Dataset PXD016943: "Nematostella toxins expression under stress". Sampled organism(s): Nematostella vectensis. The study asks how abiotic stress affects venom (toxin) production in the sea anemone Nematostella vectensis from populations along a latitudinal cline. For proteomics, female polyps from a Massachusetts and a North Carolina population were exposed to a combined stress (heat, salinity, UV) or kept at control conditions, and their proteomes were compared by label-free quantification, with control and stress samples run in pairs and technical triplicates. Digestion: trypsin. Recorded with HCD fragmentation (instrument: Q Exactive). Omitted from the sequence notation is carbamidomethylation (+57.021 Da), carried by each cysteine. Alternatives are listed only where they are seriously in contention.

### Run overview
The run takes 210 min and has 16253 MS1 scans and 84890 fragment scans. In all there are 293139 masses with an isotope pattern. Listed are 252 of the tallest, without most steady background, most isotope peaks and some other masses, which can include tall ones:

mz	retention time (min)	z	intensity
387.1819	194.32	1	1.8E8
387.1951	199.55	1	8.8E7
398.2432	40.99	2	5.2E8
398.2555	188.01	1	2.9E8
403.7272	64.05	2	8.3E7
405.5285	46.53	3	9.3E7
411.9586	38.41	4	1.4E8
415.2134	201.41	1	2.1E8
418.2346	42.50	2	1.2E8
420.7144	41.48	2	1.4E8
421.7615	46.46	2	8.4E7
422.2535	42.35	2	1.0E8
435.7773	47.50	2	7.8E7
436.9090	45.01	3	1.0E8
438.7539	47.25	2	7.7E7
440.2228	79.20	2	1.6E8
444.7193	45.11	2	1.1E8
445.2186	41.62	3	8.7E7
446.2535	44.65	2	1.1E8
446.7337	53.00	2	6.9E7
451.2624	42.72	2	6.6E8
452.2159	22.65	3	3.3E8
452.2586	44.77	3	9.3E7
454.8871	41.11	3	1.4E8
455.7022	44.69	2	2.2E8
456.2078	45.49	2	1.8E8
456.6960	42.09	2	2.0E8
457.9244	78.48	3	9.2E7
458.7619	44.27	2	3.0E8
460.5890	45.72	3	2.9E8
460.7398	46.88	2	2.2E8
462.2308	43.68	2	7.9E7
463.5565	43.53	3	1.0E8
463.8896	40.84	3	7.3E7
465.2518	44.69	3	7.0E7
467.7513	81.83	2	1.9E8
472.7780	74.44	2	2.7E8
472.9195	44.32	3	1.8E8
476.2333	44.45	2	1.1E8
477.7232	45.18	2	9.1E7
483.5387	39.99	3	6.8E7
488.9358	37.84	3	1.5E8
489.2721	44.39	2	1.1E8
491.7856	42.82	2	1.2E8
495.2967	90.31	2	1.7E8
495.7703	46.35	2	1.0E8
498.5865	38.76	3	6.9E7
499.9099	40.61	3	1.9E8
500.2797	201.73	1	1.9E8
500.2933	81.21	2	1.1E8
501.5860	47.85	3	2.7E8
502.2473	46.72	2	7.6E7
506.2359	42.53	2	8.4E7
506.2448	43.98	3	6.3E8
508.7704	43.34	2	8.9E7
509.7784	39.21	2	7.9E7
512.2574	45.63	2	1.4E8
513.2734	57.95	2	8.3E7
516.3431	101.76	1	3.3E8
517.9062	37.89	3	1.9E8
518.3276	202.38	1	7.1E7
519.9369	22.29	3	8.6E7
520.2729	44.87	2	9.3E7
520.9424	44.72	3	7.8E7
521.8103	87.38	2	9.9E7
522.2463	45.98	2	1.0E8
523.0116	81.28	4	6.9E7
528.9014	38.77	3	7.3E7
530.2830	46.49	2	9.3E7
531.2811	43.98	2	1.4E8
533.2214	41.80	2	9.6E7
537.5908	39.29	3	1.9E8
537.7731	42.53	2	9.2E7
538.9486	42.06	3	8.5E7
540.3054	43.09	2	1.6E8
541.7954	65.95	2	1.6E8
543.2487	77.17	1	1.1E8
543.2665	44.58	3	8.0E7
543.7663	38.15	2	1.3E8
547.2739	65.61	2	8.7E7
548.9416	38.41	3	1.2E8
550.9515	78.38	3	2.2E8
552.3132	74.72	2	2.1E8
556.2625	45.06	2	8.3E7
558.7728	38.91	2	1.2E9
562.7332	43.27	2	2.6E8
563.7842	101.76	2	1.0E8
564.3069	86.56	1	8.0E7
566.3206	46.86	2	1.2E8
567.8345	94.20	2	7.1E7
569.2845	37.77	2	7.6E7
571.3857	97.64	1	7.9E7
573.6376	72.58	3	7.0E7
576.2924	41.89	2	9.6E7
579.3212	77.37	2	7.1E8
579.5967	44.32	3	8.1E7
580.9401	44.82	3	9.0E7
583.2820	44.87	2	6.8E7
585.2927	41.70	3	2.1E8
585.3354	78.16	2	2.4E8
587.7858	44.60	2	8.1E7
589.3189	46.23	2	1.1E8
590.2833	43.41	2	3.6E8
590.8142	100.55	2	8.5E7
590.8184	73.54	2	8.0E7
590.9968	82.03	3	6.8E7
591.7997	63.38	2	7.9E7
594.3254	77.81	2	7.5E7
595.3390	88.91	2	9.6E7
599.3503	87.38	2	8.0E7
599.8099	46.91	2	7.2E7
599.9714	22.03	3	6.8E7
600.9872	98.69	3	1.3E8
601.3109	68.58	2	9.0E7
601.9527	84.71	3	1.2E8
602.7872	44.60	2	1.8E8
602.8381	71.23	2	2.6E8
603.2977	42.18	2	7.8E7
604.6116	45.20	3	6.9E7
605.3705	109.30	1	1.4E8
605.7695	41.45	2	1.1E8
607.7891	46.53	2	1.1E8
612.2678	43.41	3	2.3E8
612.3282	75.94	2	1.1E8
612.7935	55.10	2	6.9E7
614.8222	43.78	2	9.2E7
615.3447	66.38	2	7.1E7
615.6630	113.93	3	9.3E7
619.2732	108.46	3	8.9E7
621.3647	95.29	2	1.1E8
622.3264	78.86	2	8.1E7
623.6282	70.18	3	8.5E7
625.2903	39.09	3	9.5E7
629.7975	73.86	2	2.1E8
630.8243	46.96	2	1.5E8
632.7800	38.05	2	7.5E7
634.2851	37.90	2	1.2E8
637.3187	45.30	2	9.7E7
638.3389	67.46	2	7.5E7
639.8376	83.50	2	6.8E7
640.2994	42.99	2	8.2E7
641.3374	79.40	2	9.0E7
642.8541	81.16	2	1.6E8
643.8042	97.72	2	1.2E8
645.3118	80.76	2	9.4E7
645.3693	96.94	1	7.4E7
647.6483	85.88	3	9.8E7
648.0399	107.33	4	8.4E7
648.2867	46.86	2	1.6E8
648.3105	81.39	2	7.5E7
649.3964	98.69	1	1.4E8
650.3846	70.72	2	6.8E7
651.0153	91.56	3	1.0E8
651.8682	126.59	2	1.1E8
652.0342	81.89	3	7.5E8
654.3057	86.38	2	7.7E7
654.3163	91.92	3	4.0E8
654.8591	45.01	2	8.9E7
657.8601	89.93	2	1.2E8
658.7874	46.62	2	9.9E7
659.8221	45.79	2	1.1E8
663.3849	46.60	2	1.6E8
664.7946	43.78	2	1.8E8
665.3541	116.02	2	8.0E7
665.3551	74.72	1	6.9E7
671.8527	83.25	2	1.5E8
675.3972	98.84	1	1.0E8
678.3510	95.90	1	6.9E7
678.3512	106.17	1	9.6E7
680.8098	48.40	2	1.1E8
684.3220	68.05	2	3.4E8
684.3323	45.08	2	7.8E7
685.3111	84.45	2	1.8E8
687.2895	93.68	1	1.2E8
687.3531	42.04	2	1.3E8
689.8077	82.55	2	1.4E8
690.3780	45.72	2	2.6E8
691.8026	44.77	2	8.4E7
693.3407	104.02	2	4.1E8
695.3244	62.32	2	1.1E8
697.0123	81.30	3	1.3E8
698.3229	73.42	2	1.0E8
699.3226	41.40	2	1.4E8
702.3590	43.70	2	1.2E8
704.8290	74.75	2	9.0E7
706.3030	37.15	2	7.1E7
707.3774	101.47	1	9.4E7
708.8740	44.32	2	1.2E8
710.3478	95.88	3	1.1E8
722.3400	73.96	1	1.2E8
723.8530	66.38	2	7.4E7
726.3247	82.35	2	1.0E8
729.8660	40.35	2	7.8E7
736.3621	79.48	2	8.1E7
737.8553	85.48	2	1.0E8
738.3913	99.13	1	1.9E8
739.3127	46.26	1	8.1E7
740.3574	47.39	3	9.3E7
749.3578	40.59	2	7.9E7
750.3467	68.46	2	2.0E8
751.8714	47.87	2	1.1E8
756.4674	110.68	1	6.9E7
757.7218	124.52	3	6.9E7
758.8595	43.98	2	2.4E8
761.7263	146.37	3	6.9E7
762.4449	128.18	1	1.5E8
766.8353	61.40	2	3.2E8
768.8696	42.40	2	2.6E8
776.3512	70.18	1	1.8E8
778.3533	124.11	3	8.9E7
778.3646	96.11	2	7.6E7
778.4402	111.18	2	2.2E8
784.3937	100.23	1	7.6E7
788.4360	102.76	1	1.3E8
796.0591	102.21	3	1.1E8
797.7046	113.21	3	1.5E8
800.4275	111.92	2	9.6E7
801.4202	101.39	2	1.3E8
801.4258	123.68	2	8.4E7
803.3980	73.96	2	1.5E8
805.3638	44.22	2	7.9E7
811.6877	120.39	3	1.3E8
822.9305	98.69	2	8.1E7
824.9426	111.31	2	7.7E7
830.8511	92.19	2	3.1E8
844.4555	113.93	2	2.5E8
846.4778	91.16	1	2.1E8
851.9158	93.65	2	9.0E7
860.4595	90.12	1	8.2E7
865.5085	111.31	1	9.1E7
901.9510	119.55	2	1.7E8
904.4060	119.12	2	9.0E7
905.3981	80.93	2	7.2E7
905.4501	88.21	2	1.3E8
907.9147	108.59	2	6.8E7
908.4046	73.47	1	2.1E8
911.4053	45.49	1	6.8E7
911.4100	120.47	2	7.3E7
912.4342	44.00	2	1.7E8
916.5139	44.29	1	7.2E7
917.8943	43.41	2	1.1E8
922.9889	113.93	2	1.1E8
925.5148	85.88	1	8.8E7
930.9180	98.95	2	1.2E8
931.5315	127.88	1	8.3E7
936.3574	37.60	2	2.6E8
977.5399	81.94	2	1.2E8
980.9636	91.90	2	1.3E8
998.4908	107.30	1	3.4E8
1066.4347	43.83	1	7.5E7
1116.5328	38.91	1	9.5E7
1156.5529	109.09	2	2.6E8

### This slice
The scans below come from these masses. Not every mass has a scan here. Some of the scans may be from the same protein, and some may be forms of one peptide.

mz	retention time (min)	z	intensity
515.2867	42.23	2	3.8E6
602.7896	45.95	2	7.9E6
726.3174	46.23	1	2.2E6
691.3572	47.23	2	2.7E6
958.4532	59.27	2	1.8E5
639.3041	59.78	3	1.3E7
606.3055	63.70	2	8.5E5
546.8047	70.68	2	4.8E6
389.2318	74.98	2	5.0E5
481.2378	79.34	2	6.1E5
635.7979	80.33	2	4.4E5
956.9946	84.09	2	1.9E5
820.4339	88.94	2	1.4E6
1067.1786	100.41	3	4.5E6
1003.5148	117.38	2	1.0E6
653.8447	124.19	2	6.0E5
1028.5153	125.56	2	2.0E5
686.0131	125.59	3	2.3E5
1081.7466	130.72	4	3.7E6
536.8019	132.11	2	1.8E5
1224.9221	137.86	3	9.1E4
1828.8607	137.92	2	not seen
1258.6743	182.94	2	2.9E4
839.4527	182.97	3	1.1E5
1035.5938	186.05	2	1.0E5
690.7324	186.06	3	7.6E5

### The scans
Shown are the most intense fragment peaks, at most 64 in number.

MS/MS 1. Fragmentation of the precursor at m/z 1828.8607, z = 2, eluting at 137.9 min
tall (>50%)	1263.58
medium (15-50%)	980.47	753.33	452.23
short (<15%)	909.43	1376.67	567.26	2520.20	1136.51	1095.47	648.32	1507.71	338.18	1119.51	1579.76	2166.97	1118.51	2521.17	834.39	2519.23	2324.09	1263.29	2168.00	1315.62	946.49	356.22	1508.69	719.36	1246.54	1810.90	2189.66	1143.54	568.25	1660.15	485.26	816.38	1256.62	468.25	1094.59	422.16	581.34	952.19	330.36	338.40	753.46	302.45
Suggested sequence: LLEEYADSNTPVGVDLSSGEAMIPADAGVWDNYR with an M+2 precursor
Est. probability: 99%
From: Uncharacterized protein (NEMVEDRAFT_v1g160314, A7RLY5)
Identified fragments: 338.18 y2; 356.22 b3; 452.23 y3; 485.26 b4; 567.26 y4; 648.32 b5; 719.36 b6; 753.33 y5; 816.38 b7-H2O; 834.39 b7; 909.43 y7; 980.47 y8; 1095.47 y9; 1118.51 b10-H2O; 1119.51 b10-NH3; 1136.51 b10; 1246.54 y11-NH3; 1263.58 y11; 1315.62 b12-NH3; 1376.67 y12; 1507.71 y13; 2166.97 y20; 2519.23 y24

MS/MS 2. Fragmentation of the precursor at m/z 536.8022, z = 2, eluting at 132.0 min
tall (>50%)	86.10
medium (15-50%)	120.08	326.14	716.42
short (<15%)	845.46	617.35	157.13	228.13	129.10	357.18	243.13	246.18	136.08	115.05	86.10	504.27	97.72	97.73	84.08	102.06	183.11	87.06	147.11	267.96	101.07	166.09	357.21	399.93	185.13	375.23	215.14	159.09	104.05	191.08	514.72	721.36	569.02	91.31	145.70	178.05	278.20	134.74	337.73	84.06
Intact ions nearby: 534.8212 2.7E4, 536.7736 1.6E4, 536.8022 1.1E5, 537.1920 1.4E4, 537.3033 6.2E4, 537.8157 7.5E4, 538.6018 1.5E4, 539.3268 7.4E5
Suggested sequence: (carb)-ALEVLEEVK
Est. probability: 85%
Lower-ranked matches: something unlisted [15%]
From: Uncharacterized protein (NEMVEDRAFT_v1g160314, A7RLY5)
Identified fragments: 84.08 Imm-K-NH3; 86.10 Imm-L/I; 87.06 a1; 102.06 Imm-E; 115.05 b1; 129.10 y1-H2O; 147.11 y1; 215.14 int. LE-CO; 228.13 b2; 243.13 int. LE; 246.18 y2; 357.18 b3; 357.21 y3-H2O; 375.23 y3; 504.27 y4; 617.35 y5; 716.42 y6; 845.46 y7

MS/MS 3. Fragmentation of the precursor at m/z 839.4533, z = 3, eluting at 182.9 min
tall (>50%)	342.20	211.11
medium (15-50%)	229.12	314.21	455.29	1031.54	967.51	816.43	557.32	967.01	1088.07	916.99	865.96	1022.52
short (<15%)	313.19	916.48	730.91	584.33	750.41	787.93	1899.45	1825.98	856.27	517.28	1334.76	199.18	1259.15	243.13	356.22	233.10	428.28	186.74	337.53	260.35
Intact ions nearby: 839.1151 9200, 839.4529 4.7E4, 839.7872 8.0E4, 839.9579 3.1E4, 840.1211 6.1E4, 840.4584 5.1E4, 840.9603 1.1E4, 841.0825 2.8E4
Suggested sequence: (ac)-SVILETTVGDIVVDLFTDERPR
Est. probability: 99%
From: Peptidyl-prolyl cis-trans isomerase (NEMVEDRAFT_v1g96234, A7RWQ2)
Identified fragments: 211.11 b2-H2O; 229.12 b2; 243.13 int. LE; 314.21 a3; 342.20 b3; 356.22 int. ILE; 428.28 y3; 455.29 b4; 517.28 y8²⁺; 557.32 y4; 584.33 b5; 787.93 y13²⁺; 816.43 y14²⁺; 865.96 y15²⁺; 916.48 y16²⁺; 916.99 y16²⁺ M+1; 967.01 y17²⁺; 967.51 y17²⁺ M+1; 1022.52 y18-H2O²⁺; 1031.54 y18²⁺; 1088.07 y19²⁺

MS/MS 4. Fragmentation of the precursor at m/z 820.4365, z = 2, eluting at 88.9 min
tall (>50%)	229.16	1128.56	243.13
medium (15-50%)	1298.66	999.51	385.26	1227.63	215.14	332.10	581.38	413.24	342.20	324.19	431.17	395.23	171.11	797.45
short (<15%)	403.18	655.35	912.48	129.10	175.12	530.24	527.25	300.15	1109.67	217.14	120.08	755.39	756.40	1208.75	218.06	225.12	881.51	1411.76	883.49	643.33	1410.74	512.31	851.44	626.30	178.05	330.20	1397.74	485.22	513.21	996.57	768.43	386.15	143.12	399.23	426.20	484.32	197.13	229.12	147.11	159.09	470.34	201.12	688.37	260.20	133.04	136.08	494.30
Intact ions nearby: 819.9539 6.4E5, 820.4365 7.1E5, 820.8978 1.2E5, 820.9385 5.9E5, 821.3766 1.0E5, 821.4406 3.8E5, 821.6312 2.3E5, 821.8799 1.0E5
Suggested sequence: ELVAVESDSEPVPIR
Est. probability: 99%
From: Uncharacterized protein (NEMVEDRAFT_v1g100451, A7S119)
Identified fragments: 143.12 int. VA-CO; 171.11 int. VA; 175.12 y1; 197.13 int. PV; 201.12 int. VE-CO; 215.14 a2; 225.12 b2-H2O; 229.12 int. VE; 243.13 b2; 300.15 int. AVE; 324.19 b3-H2O; 342.20 b3; 385.26 y3; 395.23 b4-H2O; 399.23 y7²⁺; 413.24 b4; 484.32 a5; 494.30 b5-H2O; 512.31 b5; 581.38 y5; 797.45 y7; 912.48 y8; 999.51 y9; 1128.56 y10; 1227.63 y11; 1298.66 y12; 1397.74 y13

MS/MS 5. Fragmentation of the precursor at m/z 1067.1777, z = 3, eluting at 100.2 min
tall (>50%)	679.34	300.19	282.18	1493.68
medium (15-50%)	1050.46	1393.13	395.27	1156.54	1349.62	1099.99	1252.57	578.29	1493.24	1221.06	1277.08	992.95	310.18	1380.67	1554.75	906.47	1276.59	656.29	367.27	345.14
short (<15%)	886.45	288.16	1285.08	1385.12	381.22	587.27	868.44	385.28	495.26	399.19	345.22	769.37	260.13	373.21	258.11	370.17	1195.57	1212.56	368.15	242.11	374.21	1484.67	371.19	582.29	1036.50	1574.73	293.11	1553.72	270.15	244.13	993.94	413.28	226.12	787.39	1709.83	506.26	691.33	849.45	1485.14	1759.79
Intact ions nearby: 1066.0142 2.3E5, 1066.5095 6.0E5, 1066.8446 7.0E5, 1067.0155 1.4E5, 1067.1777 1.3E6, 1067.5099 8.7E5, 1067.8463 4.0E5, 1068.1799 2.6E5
Suggested sequence: LVSLSEQELVDCDTIDKGCEGGLPSNAYK with an M+2 precursor
Est. probability: 99%
From: Peptidase C1A papain C-terminal domain-containing protein (NEMVEDRAFT_v1g204928, A7S0K3)
Identified fragments: 244.13 int. DK; 258.11 int. EQ; 270.15 int. SLS-H2O; 282.18 b3-H2O; 288.16 int. SLS; 300.19 b3; 310.18 y2; 345.14 int. SEQ; 370.17 int. PSNA; 371.19 int. QEL; 381.22 y3; 385.28 a4; 395.27 b4-H2O; 413.28 b4; 495.26 y4; 582.29 y5; 679.34 y6; 849.45 y8; 868.44 b8-H2O; 886.45 b8; 906.47 y9; 992.95 y18²⁺; 1050.46 y19²⁺; 1099.99 y20²⁺; 1156.54 y21²⁺; 1212.56 y22-NH3²⁺; 1221.06 y22²⁺; 1252.57 y12; 1276.59 y23-NH3²⁺; 1285.08 y23²⁺; 1349.62 y24²⁺; 1380.67 y13; 1393.13 y25²⁺; 1484.67 y27-NH3²⁺; 1709.83 y16

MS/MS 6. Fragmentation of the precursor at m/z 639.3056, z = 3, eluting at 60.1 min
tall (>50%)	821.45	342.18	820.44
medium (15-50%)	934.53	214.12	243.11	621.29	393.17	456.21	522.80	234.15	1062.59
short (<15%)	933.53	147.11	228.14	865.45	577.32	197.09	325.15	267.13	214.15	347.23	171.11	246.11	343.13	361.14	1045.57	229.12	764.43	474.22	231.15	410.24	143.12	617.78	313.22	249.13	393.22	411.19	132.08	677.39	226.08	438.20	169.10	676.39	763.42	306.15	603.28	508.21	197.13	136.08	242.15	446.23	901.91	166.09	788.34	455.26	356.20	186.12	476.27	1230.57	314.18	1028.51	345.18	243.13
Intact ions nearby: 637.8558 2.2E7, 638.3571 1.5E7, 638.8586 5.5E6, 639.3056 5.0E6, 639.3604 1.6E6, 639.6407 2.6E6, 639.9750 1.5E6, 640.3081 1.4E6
Suggested sequence: LGGLESESDYPYKGADSK
Est. probability: 90%
From: Peptidase C1A papain C-terminal domain-containing protein (NEMVEDRAFT_v1g204928, A7S0K3)
Identified fragments: 136.08 Imm-Y; 143.12 a2; 147.11 y1; 166.09 y3-H2O²⁺; 171.11 b2; 228.14 b3; 234.15 y2; 788.34 y14²⁺; 865.45 y8; 901.91 y17²⁺; 1028.51 y9; 1230.57 y11
Probably mixed in: VNQIGSVTESIK (2+, m/z 637.86): 214.12 b2; 342.18 b3; 347.23 y3; 455.26 b4; 476.27 y4; 577.32 y5; 676.39 y6; 820.44 y8; 933.53 y9

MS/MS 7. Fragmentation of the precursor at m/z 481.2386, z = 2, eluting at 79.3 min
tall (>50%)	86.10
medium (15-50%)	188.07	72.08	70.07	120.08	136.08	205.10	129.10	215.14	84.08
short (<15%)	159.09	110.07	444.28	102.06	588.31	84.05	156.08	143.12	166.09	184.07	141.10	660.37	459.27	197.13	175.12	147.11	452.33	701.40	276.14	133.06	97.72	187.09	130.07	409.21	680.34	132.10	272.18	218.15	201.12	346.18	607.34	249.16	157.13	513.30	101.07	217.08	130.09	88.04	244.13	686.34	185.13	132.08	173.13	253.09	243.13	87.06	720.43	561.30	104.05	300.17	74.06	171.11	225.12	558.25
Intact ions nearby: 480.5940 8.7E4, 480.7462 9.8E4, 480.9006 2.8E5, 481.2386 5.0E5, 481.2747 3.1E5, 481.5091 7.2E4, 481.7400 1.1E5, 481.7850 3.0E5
Suggested sequence: unidentified

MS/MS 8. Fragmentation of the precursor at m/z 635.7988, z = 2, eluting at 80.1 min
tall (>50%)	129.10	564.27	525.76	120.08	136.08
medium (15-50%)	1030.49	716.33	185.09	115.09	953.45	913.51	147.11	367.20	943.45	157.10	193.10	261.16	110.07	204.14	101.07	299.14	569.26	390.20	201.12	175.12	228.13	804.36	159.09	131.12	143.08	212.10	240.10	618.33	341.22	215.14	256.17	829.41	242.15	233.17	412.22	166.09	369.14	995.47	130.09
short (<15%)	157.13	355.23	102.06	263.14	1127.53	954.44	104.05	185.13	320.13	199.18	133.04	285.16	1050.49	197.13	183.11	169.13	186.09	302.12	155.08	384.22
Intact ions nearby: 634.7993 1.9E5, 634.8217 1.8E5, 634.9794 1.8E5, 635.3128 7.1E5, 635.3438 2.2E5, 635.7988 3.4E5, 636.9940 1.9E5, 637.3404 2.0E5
Suggested sequence: GYPGGFWSSANK
Est. probability: 65%
Lower-ranked matches: something unlisted [35%]
From: Uncharacterized protein (NEMVEDRAFT_v1g219610, A7SYP7), if the peptide is right
Identified fragments: 120.08 Imm-F; 129.10 y1-H2O; 130.09 y1-NH3; 136.08 Imm-Y; 147.11 y1; 159.09 Imm-W; 193.10 a2; 212.10 int. PGG; 261.16 y2; 525.76 y10²⁺; 953.45 y9

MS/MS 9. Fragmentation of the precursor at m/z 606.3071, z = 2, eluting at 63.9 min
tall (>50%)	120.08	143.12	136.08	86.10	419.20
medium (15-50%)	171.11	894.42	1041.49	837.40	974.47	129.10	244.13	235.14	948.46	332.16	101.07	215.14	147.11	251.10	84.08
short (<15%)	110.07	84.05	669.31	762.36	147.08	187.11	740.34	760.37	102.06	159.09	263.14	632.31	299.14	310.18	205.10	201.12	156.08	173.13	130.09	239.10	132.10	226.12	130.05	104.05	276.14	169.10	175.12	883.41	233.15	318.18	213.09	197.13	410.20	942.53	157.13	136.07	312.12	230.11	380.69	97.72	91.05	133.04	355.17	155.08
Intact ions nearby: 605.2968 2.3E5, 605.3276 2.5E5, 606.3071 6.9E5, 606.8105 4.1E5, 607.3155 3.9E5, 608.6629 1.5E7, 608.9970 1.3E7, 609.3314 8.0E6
Suggested sequence: AVFGPATEEYK
Est. probability: 99%
From: V-type proton ATPase subunit E (NEMVEDRAFT_v1g237075, A7SAS6)
Identified fragments: 84.05 Imm-E-H2O; 84.08 Imm-K-NH3; 102.06 Imm-E; 120.08 Imm-F; 129.10 y1-H2O; 130.09 y1-NH3; 136.08 Imm-Y; 143.12 a2; 147.11 y1; 155.08 int. GP; 169.10 int. PA; 171.11 b2; 205.10 int. FG; 226.12 int. GPA; 310.18 y2; 318.18 b3; 410.20 y7-H2O²⁺; 419.20 y7²⁺; 669.31 y5; 837.40 y7; 894.42 y8; 1041.49 y9

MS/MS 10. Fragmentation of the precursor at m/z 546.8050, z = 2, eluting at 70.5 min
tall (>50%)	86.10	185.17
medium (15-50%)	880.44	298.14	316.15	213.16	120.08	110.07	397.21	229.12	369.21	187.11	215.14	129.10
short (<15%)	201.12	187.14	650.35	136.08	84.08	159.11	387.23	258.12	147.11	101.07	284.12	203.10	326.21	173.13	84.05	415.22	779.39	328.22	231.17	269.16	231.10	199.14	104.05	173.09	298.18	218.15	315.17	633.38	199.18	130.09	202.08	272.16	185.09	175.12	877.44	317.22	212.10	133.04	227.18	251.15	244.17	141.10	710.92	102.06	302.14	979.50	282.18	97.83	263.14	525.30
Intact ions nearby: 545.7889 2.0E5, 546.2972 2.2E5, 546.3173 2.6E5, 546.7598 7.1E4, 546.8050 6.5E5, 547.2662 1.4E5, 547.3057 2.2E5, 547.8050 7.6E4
Suggested sequence: LVTEGFEVAK
Est. probability: 99%
From: Uncharacterized protein (NEMVEDRAFT_v1g160314, A7RLY5)
Identified fragments: 84.05 Imm-E-H2O; 84.08 Imm-K-NH3; 86.10 Imm-L/I; 102.06 Imm-E; 120.08 Imm-F; 129.10 y1-H2O; 130.09 y1-NH3; 147.11 y1; 185.17 a2; 201.12 y2-NH3; 203.10 int. TE-CO; 213.16 b2; 218.15 y2; 229.12 int. EV; 231.10 int. TE; 317.22 y3; 650.35 y6; 779.39 y7; 880.44 y8; 979.50 y9

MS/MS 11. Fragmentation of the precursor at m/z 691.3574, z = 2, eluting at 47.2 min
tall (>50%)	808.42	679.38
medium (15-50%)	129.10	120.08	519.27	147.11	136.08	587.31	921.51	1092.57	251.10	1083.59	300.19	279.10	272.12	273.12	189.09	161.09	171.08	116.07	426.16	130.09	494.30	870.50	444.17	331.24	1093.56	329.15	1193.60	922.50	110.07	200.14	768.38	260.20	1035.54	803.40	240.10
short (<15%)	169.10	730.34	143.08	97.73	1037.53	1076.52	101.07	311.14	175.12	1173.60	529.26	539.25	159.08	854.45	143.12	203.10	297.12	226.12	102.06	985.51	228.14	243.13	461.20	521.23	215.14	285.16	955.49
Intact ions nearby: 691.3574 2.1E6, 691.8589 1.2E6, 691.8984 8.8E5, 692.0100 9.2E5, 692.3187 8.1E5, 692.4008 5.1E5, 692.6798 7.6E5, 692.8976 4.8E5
Suggested sequence: STTGNIEGQYAIK
Est. probability: 99%
From: Peptidase C1A papain C-terminal domain-containing protein (NEMVEDRAFT_v1g204928, A7S0K3)
Identified fragments: 101.07 Imm-Q; 102.06 Imm-E; 129.10 y1-H2O; 130.09 y1-NH3; 136.08 Imm-Y; 147.11 y1; 159.08 int. TG; 161.09 a2; 171.08 b2-H2O; 189.09 b2; 200.14 int. NI-CO; 203.10 int. TT; 215.14 int. IE-CO; 228.14 int. NI; 243.13 int. IE; 260.20 y2; 272.12 b3-H2O; 273.12 int. TGN; 285.16 int. GNI; 329.15 b4-H2O; 331.24 y3; 444.17 b5-NH3; 461.20 b5; 494.30 y4; 679.38 y6; 808.42 y7; 921.51 y8; 1092.57 y10

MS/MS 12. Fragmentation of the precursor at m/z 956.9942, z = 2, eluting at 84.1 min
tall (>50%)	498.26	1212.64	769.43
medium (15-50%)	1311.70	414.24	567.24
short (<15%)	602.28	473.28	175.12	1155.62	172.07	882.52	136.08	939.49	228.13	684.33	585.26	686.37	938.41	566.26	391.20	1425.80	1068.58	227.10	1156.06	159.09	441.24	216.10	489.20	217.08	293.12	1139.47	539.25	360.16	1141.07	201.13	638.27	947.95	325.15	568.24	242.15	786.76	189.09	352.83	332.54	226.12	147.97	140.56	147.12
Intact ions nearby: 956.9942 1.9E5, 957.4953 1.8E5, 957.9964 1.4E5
Suggested sequence: STGNELVGSGEIPQAGQIR
Est. probability: 99%
From: Gephyrin (NEMVEDRAFT_v1g171664, A7SKS5)
Identified fragments: 172.07 int. GN; 175.12 y1; 189.09 b2; 226.12 int. PQ; 242.15 int. QI; 360.16 b4; 473.28 y4; 489.20 b5; 585.26 b6-NH3; 602.28 b6; 684.33 b7-NH3; 769.43 y7; 882.52 y8; 1068.58 y10; 1155.62 y11; 1212.64 y12; 1311.70 y13

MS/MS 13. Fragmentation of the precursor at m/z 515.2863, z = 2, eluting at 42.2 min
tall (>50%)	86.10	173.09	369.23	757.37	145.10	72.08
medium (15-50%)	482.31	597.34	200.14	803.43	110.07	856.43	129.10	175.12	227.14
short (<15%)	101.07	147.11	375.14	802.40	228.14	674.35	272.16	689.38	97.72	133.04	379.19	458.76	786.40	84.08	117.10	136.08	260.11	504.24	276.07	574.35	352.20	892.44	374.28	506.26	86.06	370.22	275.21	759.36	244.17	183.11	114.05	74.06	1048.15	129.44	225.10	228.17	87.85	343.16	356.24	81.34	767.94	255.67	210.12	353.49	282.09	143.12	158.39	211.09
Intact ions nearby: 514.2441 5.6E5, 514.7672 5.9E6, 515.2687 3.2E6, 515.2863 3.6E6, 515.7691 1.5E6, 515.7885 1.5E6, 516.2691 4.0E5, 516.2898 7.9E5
Suggested sequence: (ac)-ALNDAEVKK
Est. probability: 99%
From: V-type proton ATPase subunit E (NEMVEDRAFT_v1g237075, A7SAS6)
Identified fragments: 72.08 Imm-V; 84.08 Imm-K-NH3; 86.06 a1; 86.10 Imm-L/I; 114.05 b1; 129.10 y1-H2O; 147.11 y1; 227.14 b2; 275.21 y2; 343.16 int. LND; 374.28 y3; 458.76 y8²⁺; 574.35 y5; 689.38 y6; 786.40 y7-NH3; 803.43 y7

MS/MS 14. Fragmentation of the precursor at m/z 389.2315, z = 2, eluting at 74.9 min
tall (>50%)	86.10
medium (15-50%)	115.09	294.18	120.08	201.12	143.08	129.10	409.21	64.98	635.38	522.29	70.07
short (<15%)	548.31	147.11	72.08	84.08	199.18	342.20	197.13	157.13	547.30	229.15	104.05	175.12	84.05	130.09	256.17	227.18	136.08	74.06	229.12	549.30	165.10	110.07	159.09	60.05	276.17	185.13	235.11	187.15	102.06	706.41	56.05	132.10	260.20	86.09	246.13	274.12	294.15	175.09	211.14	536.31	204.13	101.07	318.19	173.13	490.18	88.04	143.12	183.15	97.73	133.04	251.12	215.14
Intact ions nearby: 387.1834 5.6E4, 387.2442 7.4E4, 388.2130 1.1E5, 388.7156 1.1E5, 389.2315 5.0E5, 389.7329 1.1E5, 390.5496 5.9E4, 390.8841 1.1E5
Suggested sequence: AALIDFK
Est. probability: 99%
From: Uncharacterized protein (NEMVEDRAFT_v1g160314, A7RLY5)
Identified fragments: 84.08 Imm-K-NH3; 86.10 Imm-L/I; 88.04 Imm-D; 115.09 a2; 120.08 Imm-F; 129.10 y1-H2O; 130.09 y1-NH3; 143.08 b2; 147.11 y1; 157.13 int. AL-CO; 185.13 int. AL; 199.18 int. LI-CO; 201.12 int. ID-CO; 227.18 int. LI; 229.12 int. ID; 256.17 b3; 276.17 y2-H2O; 294.18 y2; 318.19 y5²⁺; 342.20 int. LID; 409.21 y3; 522.29 y4; 635.38 y5

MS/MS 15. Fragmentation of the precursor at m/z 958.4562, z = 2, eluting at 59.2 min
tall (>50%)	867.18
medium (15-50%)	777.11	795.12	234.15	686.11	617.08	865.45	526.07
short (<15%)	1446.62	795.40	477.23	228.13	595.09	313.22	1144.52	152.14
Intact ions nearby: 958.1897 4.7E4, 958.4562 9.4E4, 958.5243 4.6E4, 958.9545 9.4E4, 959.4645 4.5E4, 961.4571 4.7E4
Same neutral mass as scan 6, at another charge. The peaks in common include that scan's b3, y2 and y8.
Suggested sequence: LGGLESESDYPYKGADSK
Est. probability: 90%
From: Peptidase C1A papain C-terminal domain-containing protein (NEMVEDRAFT_v1g204928, A7S0K3)
Identified fragments: 228.13 b3; 234.15 y2; 477.23 y5; 865.45 y8

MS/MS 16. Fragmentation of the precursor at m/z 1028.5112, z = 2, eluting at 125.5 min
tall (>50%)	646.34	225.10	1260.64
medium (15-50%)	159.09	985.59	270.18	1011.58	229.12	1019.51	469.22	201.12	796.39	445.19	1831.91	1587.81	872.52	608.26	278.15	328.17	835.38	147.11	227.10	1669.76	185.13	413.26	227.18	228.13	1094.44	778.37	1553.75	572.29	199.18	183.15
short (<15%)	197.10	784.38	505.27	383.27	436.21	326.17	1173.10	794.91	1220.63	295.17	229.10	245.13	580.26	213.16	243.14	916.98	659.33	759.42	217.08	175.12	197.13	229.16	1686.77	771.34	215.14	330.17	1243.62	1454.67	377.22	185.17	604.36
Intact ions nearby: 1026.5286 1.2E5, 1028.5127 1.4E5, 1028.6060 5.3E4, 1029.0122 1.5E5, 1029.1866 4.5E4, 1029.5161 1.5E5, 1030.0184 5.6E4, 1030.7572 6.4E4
Suggested sequence: HSPFPMVPMDEAINIVMK
Est. probability: 90%
From: Gephyrin (NEMVEDRAFT_v1g171664, A7SKS5)
Identified fragments: 147.11 y1; 197.10 a2; 225.10 b2; 278.15 y2; 328.17 int. PMV; 377.22 y3; 469.22 b4; 572.29 int. PFPMV; 604.36 y5; 778.37 b7-H2O; 796.39 b7; 1019.51 precursor-H2O²⁺; 1243.62 y11-NH3; 1260.64 y11; 1587.81 y14; 1831.91 y16

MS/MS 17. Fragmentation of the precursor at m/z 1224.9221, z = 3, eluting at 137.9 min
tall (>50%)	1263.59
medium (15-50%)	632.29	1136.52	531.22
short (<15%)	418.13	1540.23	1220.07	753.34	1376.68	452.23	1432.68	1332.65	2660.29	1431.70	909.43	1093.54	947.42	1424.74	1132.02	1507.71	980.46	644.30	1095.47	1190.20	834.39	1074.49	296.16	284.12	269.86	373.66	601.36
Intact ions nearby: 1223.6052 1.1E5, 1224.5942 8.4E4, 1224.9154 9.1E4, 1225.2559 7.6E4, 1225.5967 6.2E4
Suggested sequence: LLEEYADSNTPVGVDLSSGEAM(ox)IPADAGVWDNYR with an M+2 precursor
Est. probability: 55%
Lower-ranked matches: LLEEYADSNTP(ox)VGVDLSSGEAMIPADAGVWDNYR with an M+2 precursor [35%]
The doubt is over which residue is modified.
From: Uncharacterized protein (NEMVEDRAFT_v1g160314, A7RLY5)
Identified fragments for the first candidate: 284.12 y4²⁺; 452.23 y3; 632.29 y11²⁺; 753.34 y5; 834.39 b7; 909.43 y7; 980.46 y8; 1095.47 y9; 1136.52 b10; 1263.59 y11; 1332.65 b12; 1376.68 y12

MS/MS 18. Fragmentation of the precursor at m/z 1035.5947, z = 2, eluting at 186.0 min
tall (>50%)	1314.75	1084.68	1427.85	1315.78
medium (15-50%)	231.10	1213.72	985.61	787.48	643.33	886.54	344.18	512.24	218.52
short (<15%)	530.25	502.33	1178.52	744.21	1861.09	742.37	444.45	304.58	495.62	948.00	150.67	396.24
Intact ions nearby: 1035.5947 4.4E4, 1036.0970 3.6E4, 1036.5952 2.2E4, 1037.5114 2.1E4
Suggested sequence: TELADLLTEVVVDAVLTIR
Est. probability: 99%
From: Uncharacterized protein (NEMVEDRAFT_v1g160314, A7RLY5)
Identified fragments: 231.10 b2; 344.18 b3; 502.33 y4; 512.24 b5-H2O; 530.25 b5; 643.33 b6; 787.48 y7; 886.54 y8; 985.61 y9; 1084.68 y10; 1213.72 y11; 1314.75 y12; 1427.85 y13

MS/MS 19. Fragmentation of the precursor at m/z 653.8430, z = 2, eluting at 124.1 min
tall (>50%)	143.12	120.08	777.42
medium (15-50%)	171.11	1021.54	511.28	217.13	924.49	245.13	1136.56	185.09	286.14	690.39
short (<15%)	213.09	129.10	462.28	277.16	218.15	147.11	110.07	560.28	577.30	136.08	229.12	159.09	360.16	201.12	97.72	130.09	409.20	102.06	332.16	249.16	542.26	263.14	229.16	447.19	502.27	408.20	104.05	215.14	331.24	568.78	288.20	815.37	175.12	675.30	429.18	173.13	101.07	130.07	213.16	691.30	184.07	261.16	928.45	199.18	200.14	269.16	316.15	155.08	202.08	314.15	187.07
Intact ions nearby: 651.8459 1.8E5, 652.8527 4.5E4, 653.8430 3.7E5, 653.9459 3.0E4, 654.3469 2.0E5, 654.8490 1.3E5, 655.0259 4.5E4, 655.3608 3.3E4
Suggested sequence: GIDPFSLDMLAK
Est. probability: 99%
From: Uncharacterized protein (NEMVEDRAFT_v1g160314, A7RLY5)
Identified fragments: 104.05 Imm-M; 120.08 Imm-F; 129.10 y1-H2O; 130.09 y1-NH3; 143.12 a2; 147.11 y1; 171.11 b2; 185.09 int. DP-CO; 200.14 y2-H2O; 201.12 y2-NH3; 213.09 int. DP; 217.13 int. PF-CO; 218.15 y2; 229.12 int. ID; 245.13 int. PF; 286.14 b3; 314.15 int. PFS-H2O; 316.15 int. SLD; 331.24 y3; 332.16 int. PFS; 360.16 int. DPF; 447.19 int. DPFS; 462.28 y4; 502.27 y9-H2O²⁺; 511.28 y9²⁺; 560.28 y5-NH3; 568.78 y10²⁺; 577.30 y5; 690.39 y6; 777.42 y7; 924.49 y8; 1021.54 y9; 1136.56 y10

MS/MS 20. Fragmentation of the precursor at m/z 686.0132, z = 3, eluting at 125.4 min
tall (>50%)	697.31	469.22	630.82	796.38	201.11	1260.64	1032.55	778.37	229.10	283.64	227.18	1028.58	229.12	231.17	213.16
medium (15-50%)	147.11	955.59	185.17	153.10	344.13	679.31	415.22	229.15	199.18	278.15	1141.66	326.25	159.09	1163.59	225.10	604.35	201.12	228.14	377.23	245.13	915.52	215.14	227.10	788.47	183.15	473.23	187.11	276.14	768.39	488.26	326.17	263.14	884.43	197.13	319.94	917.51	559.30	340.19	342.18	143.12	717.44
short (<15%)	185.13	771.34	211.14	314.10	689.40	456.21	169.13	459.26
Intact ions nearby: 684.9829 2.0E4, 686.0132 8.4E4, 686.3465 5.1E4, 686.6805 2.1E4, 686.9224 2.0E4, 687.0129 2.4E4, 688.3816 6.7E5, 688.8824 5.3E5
The same neutral mass as scan 16, at another charge and at about the same time. The peaks in common include that scan's b2, b4, b7, y1, y2, y3, y5 and y11.
Suggested sequence: HSPFPMVPMDEAINIVMK
Est. probability: 99%
From: Gephyrin (NEMVEDRAFT_v1g171664, A7SKS5)
Identified fragments: 147.11 y1; 225.10 b2; 278.15 y2; 283.64 b5²⁺; 342.18 int. PFP; 344.13 int. PMD; 377.23 y3; 459.26 y8²⁺; 469.22 b4; 604.35 y5; 630.82 y11²⁺; 679.31 b6-H2O; 697.31 b6; 717.44 y6; 768.39 a7; 778.37 b7-H2O; 788.47 y7; 796.38 b7; 917.51 y8; 1032.55 y9; 1163.59 y10; 1260.64 y11

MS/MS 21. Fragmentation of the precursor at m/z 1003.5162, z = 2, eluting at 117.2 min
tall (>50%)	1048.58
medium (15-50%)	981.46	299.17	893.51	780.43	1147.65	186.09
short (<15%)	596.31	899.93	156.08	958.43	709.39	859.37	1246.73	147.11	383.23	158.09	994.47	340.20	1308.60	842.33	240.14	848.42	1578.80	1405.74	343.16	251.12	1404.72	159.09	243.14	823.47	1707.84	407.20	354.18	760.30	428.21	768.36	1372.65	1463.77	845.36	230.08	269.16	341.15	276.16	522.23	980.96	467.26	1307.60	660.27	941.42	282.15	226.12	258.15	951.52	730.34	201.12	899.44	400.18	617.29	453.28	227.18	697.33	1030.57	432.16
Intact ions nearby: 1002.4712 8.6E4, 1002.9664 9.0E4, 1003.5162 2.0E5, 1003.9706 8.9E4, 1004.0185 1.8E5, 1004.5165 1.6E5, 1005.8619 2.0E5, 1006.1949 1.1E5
Suggested sequence: NAIEDGCVVPGAGALEIAIH
Est. probability: 99%
From: Uncharacterized protein (NEMVEDRAFT_v1g160314, A7RLY5)
Identified fragments: 156.08 y1; 158.09 a2; 186.09 b2; 226.12 int. PGA; 243.14 int. IE; 269.16 y2; 282.15 b3-NH3; 299.17 b3; 340.20 y3; 354.18 int. PGAGA; 428.21 b4; 432.16 int. DGCV; 453.28 y4; 467.26 y10-H2O²⁺; 760.30 b7; 823.47 y8; 842.33 b8-NH3; 859.37 b8; 951.52 y10; 958.43 b9; 1030.57 y11-H2O; 1048.58 y11; 1147.65 y12; 1246.73 y13; 1463.77 y15; 1578.80 y16; 1707.84 y17

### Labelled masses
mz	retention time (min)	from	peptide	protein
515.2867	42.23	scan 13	(ac)-ALNDAEVKK	V-type proton ATPase subunit E (A7SAS6)
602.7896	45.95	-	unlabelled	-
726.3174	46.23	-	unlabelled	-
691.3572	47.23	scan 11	STTGNIEGQYAIK	Peptidase C1A papain C-terminal domain-containing protein (A7S0K3)
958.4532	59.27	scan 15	LGGLESESDYPYKGADSK	Peptidase C1A papain C-terminal domain-containing protein (A7S0K3)
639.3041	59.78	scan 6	LGGLESESDYPYKGADSK	Peptidase C1A papain C-terminal domain-containing protein (A7S0K3)
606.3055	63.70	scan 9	AVFGPATEEYK	V-type proton ATPase subunit E (A7SAS6)
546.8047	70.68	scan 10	LVTEGFEVAK	Uncharacterized protein (A7RLY5)
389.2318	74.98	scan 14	AALIDFK	Uncharacterized protein (A7RLY5)
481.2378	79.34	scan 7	unlabelled	-
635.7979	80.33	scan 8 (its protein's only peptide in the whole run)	GYPGGFWSSANK (uncertain)	Uncharacterized protein (A7SYP7), if the peptide is right (rests on one peptide)
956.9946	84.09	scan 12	STGNELVGSGEIPQAGQIR	Gephyrin (A7SKS5)
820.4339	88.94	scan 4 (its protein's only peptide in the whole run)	ELVAVESDSEPVPIR	Uncharacterized protein (A7S119) (rests on one peptide)
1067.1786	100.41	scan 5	LVSLSEQELVDCDTIDKGCEGGLPSNAYK with an M+2 precursor	Peptidase C1A papain C-terminal domain-containing protein (A7S0K3)
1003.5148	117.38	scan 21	NAIEDGCVVPGAGALEIAIH	Uncharacterized protein (A7RLY5)
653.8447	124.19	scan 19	GIDPFSLDMLAK	Uncharacterized protein (A7RLY5)
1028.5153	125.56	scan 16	HSPFPMVPMDEAINIVMK	Gephyrin (A7SKS5)
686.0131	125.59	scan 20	HSPFPMVPMDEAINIVMK	Gephyrin (A7SKS5)
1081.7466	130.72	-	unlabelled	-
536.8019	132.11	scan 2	(carb)-ALEVLEEVK	Uncharacterized protein (A7RLY5)
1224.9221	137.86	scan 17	LLEEYADSNTPVGVDLSSGEAM(ox)IPADAGVWDNYR with an M+2 precursor (site uncertain)	Uncharacterized protein (A7RLY5)
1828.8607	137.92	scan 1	LLEEYADSNTPVGVDLSSGEAMIPADAGVWDNYR with an M+2 precursor	Uncharacterized protein (A7RLY5)
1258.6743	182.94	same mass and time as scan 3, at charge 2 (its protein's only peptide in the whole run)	(ac)-SVILETTVGDIVVDLFTDERPR	Peptidyl-prolyl cis-trans isomerase (A7RWQ2) (rests on one peptide)
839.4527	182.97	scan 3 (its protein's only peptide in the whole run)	(ac)-SVILETTVGDIVVDLFTDERPR	Peptidyl-prolyl cis-trans isomerase (A7RWQ2) (rests on one peptide)
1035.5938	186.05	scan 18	TELADLLTEVVVDAVLTIR	Uncharacterized protein (A7RLY5)
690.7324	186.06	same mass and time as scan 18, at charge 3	TELADLLTEVVVDAVLTIR	Uncharacterized protein (A7RLY5)

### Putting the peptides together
- Scans 1, 2, 10, 14, 17, 18, 19 and 21: 7 peptides of Uncharacterized protein (NEMVEDRAFT_v1g160314, A7RLY5). These scans cover residues 118-127, 130-138, 162-180, 296-307, 402-428 and 468-501 of its 534 residues.
- Scans 5, 6, 11 and 15: 3 peptides of Peptidase C1A papain C-terminal domain-containing protein (NEMVEDRAFT_v1g204928, A7S0K3). These scans cover residues 91-103, 107-135 and 140-157 of its 276 residues.
- Scans 9 and 13: 2 peptides of V-type proton ATPase subunit E (NEMVEDRAFT_v1g237075, A7SAS6). These scans cover residues 2-10 and 146-156 of its 226 residues.
- Scans 12, 16 and 20: 2 peptides of Gephyrin (NEMVEDRAFT_v1g171664, A7SKS5). These scans cover residues 206-223 and 393-411 of its 624 residues.